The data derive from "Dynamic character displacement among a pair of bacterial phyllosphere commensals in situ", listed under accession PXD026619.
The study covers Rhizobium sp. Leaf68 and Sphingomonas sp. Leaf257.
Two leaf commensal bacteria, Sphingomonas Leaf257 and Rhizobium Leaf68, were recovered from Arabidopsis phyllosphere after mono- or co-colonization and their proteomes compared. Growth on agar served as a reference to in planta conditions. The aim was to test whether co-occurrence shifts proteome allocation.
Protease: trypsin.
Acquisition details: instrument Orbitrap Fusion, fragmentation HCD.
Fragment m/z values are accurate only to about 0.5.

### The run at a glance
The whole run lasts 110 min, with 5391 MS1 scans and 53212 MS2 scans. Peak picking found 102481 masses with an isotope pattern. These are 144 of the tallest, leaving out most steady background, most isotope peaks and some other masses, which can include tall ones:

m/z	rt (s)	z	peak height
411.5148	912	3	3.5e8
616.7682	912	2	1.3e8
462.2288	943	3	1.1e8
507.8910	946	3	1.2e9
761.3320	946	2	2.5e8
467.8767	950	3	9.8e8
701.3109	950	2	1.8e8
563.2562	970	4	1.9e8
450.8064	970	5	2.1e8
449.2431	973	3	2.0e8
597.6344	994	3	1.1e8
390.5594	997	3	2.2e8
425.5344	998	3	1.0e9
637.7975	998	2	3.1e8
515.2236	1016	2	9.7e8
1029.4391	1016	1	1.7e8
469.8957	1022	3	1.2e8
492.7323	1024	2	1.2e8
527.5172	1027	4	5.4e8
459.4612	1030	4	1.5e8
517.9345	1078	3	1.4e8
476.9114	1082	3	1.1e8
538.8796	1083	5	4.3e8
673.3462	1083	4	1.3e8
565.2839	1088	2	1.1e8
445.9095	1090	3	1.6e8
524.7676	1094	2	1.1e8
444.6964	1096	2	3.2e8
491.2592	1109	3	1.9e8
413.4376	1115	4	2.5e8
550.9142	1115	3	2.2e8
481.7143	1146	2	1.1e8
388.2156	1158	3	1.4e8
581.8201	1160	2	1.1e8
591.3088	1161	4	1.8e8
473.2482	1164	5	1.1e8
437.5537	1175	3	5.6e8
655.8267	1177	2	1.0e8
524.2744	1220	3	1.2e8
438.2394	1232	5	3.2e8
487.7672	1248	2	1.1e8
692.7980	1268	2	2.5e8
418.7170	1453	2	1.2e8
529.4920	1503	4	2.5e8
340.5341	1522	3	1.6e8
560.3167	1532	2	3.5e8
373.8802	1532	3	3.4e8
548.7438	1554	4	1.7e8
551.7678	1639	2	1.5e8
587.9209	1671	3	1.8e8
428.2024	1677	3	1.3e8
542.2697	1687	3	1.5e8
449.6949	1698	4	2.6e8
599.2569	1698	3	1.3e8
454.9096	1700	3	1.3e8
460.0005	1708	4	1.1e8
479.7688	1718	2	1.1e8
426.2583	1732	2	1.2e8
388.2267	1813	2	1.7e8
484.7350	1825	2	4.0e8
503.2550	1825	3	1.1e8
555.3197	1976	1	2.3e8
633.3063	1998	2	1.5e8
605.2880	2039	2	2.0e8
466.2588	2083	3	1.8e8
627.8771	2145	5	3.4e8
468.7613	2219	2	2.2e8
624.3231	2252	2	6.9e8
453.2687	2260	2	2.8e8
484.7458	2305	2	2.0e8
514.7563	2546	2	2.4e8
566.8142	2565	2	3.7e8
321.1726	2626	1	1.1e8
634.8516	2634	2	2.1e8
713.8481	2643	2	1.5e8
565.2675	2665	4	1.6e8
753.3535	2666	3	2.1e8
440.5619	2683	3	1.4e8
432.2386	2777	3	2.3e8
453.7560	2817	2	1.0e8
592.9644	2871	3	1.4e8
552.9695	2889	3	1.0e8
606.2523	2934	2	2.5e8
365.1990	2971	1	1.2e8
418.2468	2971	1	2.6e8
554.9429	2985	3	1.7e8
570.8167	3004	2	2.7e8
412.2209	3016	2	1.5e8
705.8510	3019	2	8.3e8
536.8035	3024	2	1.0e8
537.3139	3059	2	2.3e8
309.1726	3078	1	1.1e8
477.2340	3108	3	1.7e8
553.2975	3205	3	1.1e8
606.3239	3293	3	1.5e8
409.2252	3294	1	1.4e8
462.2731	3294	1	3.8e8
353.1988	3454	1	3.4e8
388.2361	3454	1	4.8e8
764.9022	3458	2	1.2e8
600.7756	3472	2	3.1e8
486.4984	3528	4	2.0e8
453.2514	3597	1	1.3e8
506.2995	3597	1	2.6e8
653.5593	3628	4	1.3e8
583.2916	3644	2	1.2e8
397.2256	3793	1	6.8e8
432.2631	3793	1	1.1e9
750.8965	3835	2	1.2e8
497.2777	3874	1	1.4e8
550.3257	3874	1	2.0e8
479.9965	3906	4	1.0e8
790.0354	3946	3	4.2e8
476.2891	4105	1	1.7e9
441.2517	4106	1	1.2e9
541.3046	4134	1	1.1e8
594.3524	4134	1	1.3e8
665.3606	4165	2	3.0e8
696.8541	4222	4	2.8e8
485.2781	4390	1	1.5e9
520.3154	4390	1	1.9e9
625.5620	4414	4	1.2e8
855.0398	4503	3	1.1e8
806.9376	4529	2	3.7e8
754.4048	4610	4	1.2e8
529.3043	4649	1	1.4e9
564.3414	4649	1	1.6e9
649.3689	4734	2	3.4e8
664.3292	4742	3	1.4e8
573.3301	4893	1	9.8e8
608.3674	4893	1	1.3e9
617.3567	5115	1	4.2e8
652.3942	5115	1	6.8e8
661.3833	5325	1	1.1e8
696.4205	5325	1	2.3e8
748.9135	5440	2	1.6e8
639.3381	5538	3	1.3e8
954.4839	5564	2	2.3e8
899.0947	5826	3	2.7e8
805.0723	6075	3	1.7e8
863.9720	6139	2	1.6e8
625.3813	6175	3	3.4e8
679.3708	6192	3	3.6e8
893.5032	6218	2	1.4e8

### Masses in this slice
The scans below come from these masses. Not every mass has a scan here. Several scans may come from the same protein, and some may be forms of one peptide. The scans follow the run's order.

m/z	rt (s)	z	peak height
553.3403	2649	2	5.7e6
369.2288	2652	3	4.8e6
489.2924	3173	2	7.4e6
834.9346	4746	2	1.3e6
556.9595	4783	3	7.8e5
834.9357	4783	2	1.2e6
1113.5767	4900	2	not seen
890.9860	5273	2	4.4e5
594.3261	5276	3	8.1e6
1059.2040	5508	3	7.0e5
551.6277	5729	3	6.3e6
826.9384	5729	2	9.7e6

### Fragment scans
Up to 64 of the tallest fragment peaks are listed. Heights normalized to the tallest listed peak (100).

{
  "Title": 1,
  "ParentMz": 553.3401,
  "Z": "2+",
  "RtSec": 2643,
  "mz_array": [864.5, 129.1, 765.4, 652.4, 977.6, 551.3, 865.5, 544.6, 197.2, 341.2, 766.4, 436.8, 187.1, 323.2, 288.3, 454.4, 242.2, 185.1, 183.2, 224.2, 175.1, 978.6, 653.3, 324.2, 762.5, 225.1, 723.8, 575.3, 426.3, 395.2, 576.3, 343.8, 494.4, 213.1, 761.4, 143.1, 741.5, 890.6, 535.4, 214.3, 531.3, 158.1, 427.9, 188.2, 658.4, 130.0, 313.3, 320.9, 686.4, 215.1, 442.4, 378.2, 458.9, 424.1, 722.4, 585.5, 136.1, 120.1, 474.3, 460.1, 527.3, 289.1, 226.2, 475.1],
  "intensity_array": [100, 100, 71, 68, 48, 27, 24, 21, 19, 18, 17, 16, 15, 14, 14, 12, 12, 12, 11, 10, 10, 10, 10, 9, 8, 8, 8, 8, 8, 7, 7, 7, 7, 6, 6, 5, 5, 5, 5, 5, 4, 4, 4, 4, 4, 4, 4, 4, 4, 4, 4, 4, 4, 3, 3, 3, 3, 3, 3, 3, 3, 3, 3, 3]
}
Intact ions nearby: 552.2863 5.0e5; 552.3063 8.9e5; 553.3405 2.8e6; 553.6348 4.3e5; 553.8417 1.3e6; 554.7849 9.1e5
Plausible peptides:
1. KLVITGVGYR - 99%
Explained peaks: 136.1 immonium Y, 158.1 y1-NH3, 175.1 y1, 224.2 b2-H2O, 242.2 b2, 313.3 a3, 323.2 b3-H2O, 341.2 b3, 378.2 y3-NH3, 395.2 y3, 426.3 a4, 454.4 b4, 494.4 y4, 544.6 p-H2O(2+), 551.3 y5, 652.4 y6, 653.3 y6 M+1, 765.4 y7, 766.4 y7 M+1, 864.5 y8, 865.5 y8 M+1, 977.6 y9, 978.6 y9 M+1

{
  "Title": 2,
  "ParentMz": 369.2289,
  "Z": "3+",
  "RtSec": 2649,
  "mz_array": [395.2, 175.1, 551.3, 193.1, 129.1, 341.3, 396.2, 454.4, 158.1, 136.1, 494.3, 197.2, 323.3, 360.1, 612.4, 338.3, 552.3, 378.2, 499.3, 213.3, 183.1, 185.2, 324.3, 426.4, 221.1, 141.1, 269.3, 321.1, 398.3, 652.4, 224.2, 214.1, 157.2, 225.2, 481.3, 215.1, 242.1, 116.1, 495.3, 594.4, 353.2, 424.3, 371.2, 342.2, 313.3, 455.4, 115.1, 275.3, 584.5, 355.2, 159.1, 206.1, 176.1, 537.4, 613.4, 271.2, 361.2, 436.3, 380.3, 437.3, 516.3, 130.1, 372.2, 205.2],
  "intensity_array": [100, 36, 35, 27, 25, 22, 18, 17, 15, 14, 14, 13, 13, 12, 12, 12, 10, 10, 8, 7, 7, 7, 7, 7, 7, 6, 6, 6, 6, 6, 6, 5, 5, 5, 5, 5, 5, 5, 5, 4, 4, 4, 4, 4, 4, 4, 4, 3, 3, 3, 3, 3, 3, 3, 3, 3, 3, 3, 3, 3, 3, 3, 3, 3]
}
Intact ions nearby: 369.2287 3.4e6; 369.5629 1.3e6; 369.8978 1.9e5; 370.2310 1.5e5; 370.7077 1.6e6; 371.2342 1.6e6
Same neutral mass as scan 1, in a different charge state and at about the same time. The peaks in common include scan 1's b2, b3, b4, y1, y3, y4, y5 and y6.
Plausible peptides:
1. KLVITGVGYR - 99%
Explained peaks: 136.1 immonium Y, 158.1 y1-NH3, 175.1 y1, 224.2 b2-H2O, 242.1 b2, 313.3 a3, 323.3 b3-H2O, 338.3 y2, 341.3 b3, 378.2 y3-NH3, 395.2 y3, 396.2 y3 M+1, 436.3 b4-H2O, 454.4 b4, 455.4 b4 M+1, 494.3 y4, 495.3 y4 M+1, 551.3 y5, 552.3 y5 M+1, 612.4 b6, 613.4 b6 M+1, 652.4 y6

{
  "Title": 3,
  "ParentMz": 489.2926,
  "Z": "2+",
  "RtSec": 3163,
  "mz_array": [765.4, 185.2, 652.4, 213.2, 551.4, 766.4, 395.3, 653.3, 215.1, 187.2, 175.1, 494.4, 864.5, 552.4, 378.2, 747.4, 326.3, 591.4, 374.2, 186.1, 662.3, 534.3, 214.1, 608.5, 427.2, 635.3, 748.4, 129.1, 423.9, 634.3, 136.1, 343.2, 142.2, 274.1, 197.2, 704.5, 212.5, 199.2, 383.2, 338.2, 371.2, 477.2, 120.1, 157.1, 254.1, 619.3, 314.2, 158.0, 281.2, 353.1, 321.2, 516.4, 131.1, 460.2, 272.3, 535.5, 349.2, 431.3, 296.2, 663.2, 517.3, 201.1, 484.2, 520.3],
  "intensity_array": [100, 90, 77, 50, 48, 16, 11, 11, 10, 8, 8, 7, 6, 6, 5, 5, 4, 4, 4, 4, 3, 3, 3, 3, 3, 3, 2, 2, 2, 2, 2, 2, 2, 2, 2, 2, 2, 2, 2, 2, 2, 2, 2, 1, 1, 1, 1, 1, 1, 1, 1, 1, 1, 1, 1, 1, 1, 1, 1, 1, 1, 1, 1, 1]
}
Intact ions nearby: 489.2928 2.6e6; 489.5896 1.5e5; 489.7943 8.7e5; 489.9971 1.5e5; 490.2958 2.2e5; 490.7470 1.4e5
Relative to scan 2, the neutral mass is about 128.09 Da lighter. The peaks in common include that scan's y1, y3, y4, y5 and y6. Shifted by that mass: scan 2's b3 to 213.2 (b2 here), b4 to 326.3 (b3 here).
Plausible peptides:
1. LVITGVGYR - 99%
Explained peaks: 136.1 immonium Y, 175.1 y1, 185.2 a2, 213.2 b2, 326.3 b3, 374.2 y7-H2O(2+), 378.2 y3-NH3, 395.3 y3, 427.2 b4, 494.4 y4, 534.3 y5-NH3, 535.5 y5-NH3 M+1, 551.4 y5, 552.4 y5 M+1, 634.3 y6-H2O, 635.3 y6-NH3, 652.4 y6, 653.3 y6 M+1, 747.4 y7-H2O, 765.4 y7, 766.4 y7 M+1, 864.5 y8

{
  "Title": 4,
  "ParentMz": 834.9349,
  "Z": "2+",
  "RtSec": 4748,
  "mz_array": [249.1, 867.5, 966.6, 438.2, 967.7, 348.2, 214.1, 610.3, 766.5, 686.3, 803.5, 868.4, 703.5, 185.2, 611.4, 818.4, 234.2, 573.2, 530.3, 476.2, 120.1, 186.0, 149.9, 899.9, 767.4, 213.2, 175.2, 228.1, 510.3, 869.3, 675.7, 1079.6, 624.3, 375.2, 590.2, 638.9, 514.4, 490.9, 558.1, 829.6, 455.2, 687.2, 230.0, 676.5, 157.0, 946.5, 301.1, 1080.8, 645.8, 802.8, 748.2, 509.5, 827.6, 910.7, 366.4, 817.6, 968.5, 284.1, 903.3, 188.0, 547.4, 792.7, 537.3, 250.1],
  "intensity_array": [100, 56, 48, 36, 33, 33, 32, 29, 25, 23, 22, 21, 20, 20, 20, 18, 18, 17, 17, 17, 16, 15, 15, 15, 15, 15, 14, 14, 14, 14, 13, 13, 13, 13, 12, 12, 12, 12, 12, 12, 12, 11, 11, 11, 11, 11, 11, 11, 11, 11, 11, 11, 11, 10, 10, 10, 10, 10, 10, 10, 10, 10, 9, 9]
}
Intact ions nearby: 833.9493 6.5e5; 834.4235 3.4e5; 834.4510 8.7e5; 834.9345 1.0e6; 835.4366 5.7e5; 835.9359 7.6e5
Plausible peptides:
1. TM(+15.99)VQNLVTGVTAGFSK - 99%
Explained peaks: 120.1 immonium F, 234.2 y2, 249.1 b2, 348.2 b3, 438.2 y4, 476.2 b4, 573.2 b5-NH3, 590.2 b5, 610.3 y6, 686.3 b6-NH3, 687.2 b6-NH3 M+1, 703.5 b6, 766.5 y8, 767.4 y8 M+1, 867.5 y9, 868.4 y9 M+1, 966.6 y10, 967.7 y10 M+1, 1079.6 y11

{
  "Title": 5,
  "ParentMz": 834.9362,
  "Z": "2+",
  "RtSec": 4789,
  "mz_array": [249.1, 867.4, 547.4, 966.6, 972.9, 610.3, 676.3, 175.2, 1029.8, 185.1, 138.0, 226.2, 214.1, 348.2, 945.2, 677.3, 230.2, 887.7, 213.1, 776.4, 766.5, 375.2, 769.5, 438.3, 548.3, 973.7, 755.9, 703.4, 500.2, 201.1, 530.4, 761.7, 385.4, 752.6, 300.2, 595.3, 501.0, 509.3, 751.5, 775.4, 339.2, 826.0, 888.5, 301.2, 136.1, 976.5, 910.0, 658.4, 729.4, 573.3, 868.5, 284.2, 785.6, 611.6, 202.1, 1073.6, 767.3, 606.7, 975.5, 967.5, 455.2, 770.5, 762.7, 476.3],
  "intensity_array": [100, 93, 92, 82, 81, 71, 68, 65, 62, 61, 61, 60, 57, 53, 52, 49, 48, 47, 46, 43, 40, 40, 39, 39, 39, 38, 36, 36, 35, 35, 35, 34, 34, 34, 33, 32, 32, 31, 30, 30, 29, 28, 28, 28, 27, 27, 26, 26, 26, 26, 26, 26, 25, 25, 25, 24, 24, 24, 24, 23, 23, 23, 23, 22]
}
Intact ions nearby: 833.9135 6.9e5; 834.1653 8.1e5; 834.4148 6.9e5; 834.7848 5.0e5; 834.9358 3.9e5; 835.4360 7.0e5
The same precursor as scan 4. The peaks in common include that scan's b3, b4, b6, y4, y6, y8, y9 and y10.
Plausible peptides:
1. TM(+15.99)VQNLVTGVTAGFSK - 99%
Explained peaks: 249.1 b2, 348.2 b3, 438.3 y4, 476.3 b4, 509.3 y5, 573.3 b5-NH3, 610.3 y6, 703.4 b6, 766.5 y8, 767.3 y8 M+1, 775.4 y15-H2O(2+), 785.6 b7-NH3, 826.0 p-H2O(2+), 867.4 y9, 868.5 y9 M+1, 966.6 y10, 967.5 y10 M+1

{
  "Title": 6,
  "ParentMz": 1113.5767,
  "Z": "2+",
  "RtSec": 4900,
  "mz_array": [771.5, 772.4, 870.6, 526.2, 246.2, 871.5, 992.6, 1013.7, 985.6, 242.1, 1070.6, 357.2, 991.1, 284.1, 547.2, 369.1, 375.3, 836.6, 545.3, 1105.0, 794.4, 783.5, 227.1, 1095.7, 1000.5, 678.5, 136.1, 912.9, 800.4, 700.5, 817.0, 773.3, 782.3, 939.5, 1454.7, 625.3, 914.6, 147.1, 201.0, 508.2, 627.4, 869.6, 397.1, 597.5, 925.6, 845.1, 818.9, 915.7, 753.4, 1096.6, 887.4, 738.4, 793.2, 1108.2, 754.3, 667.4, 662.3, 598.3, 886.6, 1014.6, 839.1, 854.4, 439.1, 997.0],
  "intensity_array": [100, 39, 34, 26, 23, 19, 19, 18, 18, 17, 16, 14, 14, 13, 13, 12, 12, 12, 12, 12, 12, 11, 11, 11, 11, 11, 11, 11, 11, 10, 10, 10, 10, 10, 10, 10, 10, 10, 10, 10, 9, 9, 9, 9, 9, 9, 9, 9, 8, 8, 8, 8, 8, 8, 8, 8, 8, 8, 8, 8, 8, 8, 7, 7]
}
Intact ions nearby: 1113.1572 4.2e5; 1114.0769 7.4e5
Plausible peptides:
1. LQLGYSHDVNIDVPEGLEVK with an M+1 precursor - 99%
Explained peaks: 136.1 immonium Y, 147.1 y1, 242.1 b2, 246.2 y2, 375.3 y3, 545.3 y5, 662.3 b6, 678.5 b12(2+), 753.4 y7-H2O, 771.5 y7, 772.4 y7 M+1, 782.3 b7-NH3 or y14(2+), 869.6 b16(2+), 870.6 y8, 871.5 y8 M+1, 886.6 a8, 914.6 b8, 985.6 y9, 992.6 y18(2+), 1013.7 b9, 1014.6 b9 M+1, 1454.7 b13

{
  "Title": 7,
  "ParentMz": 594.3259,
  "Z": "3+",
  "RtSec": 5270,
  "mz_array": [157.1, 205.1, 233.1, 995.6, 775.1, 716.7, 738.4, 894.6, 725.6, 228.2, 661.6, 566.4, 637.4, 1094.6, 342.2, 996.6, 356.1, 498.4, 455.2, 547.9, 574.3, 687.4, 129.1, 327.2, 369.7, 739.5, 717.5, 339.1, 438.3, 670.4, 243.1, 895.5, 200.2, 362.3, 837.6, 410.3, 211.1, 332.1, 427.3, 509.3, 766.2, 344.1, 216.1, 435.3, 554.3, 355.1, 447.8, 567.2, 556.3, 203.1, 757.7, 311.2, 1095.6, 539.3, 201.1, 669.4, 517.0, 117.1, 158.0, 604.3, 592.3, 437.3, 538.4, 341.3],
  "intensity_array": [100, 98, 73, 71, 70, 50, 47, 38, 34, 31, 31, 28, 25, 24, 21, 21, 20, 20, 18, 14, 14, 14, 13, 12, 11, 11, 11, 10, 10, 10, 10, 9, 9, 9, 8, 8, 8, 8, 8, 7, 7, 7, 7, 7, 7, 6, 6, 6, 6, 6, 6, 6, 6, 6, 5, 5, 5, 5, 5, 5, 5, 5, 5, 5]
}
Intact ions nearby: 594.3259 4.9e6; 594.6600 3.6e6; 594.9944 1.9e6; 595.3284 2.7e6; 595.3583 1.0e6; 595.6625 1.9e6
Plausible peptides:
1. TMVQNLVTGVTAGFSKK - 99%
Explained peaks: 129.1 y1-H2O, 205.1 a2, 233.1 b2, 332.1 b3, 362.3 y3, 369.7 y7(2+), 410.3 y8-H2O(2+), 447.8 y9(2+), 498.4 y10(2+), 509.3 y4, 547.9 y11(2+), 556.3 b5-H2O, 566.4 y5, 567.2 y5 M+1, 574.3 b5, 604.3 y12(2+), 637.4 y6, 661.6 y13(2+), 669.4 b6-H2O, 670.4 b6-NH3, 687.4 b6, 725.6 y14(2+), 738.4 y7, 739.5 y7 M+1, 775.1 y15(2+), 837.6 y8, 894.6 y9, 895.5 y9 M+1, 995.6 y10, 996.6 y10 M+1, 1094.6 y11, 1095.6 y11 M+1

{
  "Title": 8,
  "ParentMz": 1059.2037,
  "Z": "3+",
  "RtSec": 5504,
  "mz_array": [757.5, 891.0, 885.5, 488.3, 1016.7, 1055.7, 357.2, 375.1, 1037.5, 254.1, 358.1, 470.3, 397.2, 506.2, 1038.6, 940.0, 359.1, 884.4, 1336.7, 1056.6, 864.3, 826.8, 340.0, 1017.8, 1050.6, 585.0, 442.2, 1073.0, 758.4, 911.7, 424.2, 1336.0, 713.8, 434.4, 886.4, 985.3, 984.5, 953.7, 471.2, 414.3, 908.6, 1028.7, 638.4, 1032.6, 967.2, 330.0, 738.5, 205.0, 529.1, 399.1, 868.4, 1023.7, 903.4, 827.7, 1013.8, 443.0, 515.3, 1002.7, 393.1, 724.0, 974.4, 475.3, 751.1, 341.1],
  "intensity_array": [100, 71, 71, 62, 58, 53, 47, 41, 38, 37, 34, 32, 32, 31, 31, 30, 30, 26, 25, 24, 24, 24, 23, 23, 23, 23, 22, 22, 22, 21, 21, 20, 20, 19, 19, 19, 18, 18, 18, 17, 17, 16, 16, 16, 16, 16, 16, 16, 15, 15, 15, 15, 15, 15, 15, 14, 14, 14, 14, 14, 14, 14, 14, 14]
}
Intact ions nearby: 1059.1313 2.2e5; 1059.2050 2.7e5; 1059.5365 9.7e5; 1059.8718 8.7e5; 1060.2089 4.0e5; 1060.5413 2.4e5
Plausible peptides:
1. GTLSM(+15.99)PLADEITYDVQADAIAVQPANATKR - 90%
Explained peaks: 254.1 b3-H2O, 475.3 y4, 488.3 b5-H2O, 506.2 b5, 585.0 y11(2+), 757.5 y7, 758.4 y7 M+1, 884.4 b9-H2O or y17(2+), 885.5 y8, 886.4 y8 M+1, 891.0 y25(3+), 911.7 b17(2+), 940.0 y26(3+), 984.5 y9, 1016.7 y19(2+), 1055.7 y10, 1056.6 y10 M+1, 1073.0 y20(2+), 1336.0 y25(2+)

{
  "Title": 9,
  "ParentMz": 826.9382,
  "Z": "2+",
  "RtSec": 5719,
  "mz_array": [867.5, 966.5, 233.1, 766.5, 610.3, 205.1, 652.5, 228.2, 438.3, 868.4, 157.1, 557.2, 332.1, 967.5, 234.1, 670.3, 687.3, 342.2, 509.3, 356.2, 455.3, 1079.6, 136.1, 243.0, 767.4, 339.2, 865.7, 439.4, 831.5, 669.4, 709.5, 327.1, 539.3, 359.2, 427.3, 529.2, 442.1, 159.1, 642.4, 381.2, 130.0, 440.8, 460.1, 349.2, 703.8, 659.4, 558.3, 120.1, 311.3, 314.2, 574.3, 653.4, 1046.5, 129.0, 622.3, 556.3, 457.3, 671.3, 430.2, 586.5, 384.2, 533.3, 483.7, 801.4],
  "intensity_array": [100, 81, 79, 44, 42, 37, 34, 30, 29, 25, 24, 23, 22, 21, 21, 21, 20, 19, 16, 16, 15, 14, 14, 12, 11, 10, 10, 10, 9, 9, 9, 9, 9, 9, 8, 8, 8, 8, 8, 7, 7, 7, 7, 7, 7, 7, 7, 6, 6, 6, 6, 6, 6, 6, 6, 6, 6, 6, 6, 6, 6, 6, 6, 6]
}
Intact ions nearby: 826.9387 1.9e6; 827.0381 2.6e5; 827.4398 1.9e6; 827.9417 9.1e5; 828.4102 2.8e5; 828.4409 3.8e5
Relative to scan 4, this peptide measures about 15.99 Da lighter. The peaks in common include that scan's y2, y4, y6, y8, y9, y10 and y11. Shifted by that mass: scan 4's b2 to 233.1, b3 to 332.1, b4 to 460.1, b5 to 574.3, b6 to 687.3.
Plausible peptides:
1. TMVQNLVTGVTAGFSK - 99%
Explained peaks: 120.1 immonium F, 129.0 y1-H2O, 130.0 y1-NH3, 205.1 a2, 233.1 b2, 234.1 y2, 314.2 b3-H2O, 332.1 b3, 381.2 y3, 438.3 y4, 439.4 y4 M+1, 460.1 b4, 509.3 y5, 556.3 b5-H2O, 557.2 b5-NH3, 558.3 b5-NH3 M+1, 574.3 b5, 610.3 y6, 652.5 y13-H2O(2+), 659.4 a6, 669.4 b6-H2O, 670.3 b6-NH3, 671.3 b6-NH3 M+1, 687.3 b6, 709.5 y7, 766.5 y8, 767.4 y8 M+1, 867.5 y9, 868.4 y9 M+1, 966.5 y10, 967.5 y10 M+1, 1079.6 y11

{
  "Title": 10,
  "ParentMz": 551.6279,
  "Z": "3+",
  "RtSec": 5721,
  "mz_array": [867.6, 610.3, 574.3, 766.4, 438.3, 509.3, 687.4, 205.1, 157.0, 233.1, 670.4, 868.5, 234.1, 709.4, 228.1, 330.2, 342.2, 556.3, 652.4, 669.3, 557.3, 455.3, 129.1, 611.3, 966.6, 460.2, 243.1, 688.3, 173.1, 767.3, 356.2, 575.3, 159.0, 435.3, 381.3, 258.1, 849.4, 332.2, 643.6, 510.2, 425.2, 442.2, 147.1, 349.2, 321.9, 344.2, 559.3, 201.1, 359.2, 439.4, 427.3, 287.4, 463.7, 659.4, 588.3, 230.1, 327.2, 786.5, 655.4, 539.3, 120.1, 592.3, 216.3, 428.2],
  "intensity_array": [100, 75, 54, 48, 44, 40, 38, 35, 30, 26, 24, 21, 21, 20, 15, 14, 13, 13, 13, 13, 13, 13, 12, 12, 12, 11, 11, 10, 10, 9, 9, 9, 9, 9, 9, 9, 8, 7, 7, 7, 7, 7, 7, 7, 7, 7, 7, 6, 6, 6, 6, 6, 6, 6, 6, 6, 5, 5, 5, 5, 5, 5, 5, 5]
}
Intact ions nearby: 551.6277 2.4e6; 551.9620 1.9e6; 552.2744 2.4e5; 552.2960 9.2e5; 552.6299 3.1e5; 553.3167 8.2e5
The same neutral mass as scan 9, at another charge and at about the same time. Recurring here: that scan's y3, y4, y5, y6, y7, y8, y9 and y10.
Plausible peptides:
1. TMVQNLVTGVTAGFSK - 99%
Explained peaks: 120.1 immonium F, 129.1 y1-H2O, 147.1 y1, 205.1 a2, 233.1 b2, 234.1 y2, 332.2 b3, 381.3 y3, 425.2 y9-H2O(2+), 435.3 b8-H2O(2+), 438.3 y4, 439.4 y4 M+1, 442.2 b4-H2O, 460.2 b4, 509.3 y5, 510.2 y5 M+1, 556.3 b5-H2O, 574.3 b5, 575.3 b5 M+1, 588.3 y12-H2O(2+), 592.3 y6-H2O, 610.3 y6, 611.3 y6 M+1, 652.4 y13-H2O(2+), 659.4 a6, 669.3 b6-H2O, 670.4 b6-NH3, 687.4 b6, 688.3 b6 M+1, 709.4 y7, 766.4 y8, 767.3 y8 M+1, 786.5 b7, 849.4 y9-H2O, 867.6 y9, 868.5 y9 M+1, 966.6 y10

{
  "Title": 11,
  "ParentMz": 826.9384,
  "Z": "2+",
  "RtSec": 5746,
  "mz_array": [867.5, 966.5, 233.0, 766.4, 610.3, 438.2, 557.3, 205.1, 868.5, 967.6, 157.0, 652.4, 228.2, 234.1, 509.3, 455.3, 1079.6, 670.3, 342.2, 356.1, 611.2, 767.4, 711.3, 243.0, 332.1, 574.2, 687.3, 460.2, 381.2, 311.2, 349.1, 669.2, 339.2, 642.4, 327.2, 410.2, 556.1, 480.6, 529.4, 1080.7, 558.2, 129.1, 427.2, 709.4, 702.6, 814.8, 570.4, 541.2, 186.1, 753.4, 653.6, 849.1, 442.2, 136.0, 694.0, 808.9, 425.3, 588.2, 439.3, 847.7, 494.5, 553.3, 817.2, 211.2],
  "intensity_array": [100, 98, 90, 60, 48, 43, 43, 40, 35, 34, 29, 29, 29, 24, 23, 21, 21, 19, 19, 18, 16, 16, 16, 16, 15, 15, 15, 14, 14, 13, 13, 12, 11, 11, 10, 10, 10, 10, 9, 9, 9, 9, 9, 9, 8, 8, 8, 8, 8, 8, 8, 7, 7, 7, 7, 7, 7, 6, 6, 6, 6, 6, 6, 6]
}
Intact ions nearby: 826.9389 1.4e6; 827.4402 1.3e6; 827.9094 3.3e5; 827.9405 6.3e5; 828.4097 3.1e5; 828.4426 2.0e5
The same neutral mass as scan 10, at another charge and at about the same time. The peaks in common include scan 10's y3, y4, y5, y6, y7, y8, y9 and y10.
Plausible peptides:
1. TMVQNLVTGVTAGFSK - 99%
Explained peaks: 129.1 y1-H2O, 205.1 a2, 233.0 b2, 332.1 b3, 381.2 y3, 425.3 y9-H2O(2+), 438.2 y4, 439.3 y4 M+1, 442.2 b4-H2O, 460.2 b4, 509.3 y5, 557.3 b5-NH3, 558.2 b5-NH3 M+1, 574.2 b5, 610.3 y6, 611.2 y6 M+1, 652.4 y13-H2O(2+), 669.2 b6-H2O, 670.3 b6-NH3, 687.3 b6, 709.4 y7, 711.3 y14(2+), 766.4 y8, 767.4 y8 M+1, 867.5 y9, 868.5 y9 M+1, 966.5 y10, 967.6 y10 M+1, 1079.6 y11, 1080.7 y11 M+1

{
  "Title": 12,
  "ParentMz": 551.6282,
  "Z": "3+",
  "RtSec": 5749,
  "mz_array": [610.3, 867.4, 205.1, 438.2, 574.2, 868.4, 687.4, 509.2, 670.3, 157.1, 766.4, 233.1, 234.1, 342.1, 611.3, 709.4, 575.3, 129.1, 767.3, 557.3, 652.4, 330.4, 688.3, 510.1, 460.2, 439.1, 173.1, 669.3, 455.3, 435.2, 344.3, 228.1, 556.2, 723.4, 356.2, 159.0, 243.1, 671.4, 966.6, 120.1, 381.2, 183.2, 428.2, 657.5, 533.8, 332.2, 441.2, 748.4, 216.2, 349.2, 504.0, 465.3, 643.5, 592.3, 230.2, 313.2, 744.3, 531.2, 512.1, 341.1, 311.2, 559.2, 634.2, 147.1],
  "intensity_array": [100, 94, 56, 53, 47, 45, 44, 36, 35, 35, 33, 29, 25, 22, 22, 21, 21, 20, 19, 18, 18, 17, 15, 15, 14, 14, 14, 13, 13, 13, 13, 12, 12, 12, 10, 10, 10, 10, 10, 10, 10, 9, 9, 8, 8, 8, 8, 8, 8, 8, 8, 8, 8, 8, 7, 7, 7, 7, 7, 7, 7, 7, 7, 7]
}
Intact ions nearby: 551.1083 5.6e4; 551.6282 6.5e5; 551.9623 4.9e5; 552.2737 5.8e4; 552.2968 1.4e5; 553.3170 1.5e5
Same neutral mass as scan 11, in a different charge state and at about the same time. Shared peaks include that scan's y3, y4, y5, y6, y7, y8, y9 and y10.
Plausible peptides:
1. TMVQNLVTGVTAGFSK - 99%
Explained peaks: 120.1 immonium F, 129.1 y1-H2O, 147.1 y1, 205.1 a2, 216.2 y2-H2O, 233.1 b2, 234.1 y2, 332.2 b3, 381.2 y3, 435.2 b8-H2O(2+), 438.2 y4, 439.1 y4 M+1, 460.2 b4, 509.2 y5, 510.1 y5 M+1, 556.2 b5-H2O, 557.3 b5-NH3, 574.2 b5, 575.3 b5 M+1, 592.3 y6-H2O, 610.3 y6, 611.3 y6 M+1, 652.4 y13-H2O(2+), 669.3 b6-H2O, 670.3 b6-NH3, 671.4 b6-NH3 M+1, 687.4 b6, 688.3 b6 M+1, 709.4 y7, 748.4 y8-H2O, 766.4 y8, 767.3 y8 M+1, 867.4 y9, 868.4 y9 M+1, 966.6 y10

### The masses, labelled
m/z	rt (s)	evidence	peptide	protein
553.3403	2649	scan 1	KLVITGVGYR	rplF
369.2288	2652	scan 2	KLVITGVGYR	rplF
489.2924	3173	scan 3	LVITGVGYR	rplF
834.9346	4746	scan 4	TM(+15.99)VQNLVTGVTAGFSK	rplF
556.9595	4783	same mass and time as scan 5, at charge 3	TM(+15.99)VQNLVTGVTAGFSK	rplF
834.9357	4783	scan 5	TM(+15.99)VQNLVTGVTAGFSK	rplF
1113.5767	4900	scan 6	LQLGYSHDVNIDVPEGLEVK with an M+1 precursor	rplF
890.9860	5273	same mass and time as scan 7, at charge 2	TMVQNLVTGVTAGFSKK	rplF
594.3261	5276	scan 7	TMVQNLVTGVTAGFSKK	rplF
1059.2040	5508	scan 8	GTLSM(+15.99)PLADEITYDVQADAIAVQPANATKR	rplF
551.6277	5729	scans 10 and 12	TMVQNLVTGVTAGFSK	rplF
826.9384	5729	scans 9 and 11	TMVQNLVTGVTAGFSK	rplF

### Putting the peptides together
- Scans 1, 2, 3, 4, 5, 6, 7, 8, 9, 10, 11 and 12: 6 peptides of Large ribosomal subunit protein uL6 (rplF, A0A147ITQ4, Sphingomonas sanguinis). These scans cover residues 31-60, 70-95 and 105-124 of its 177 residues.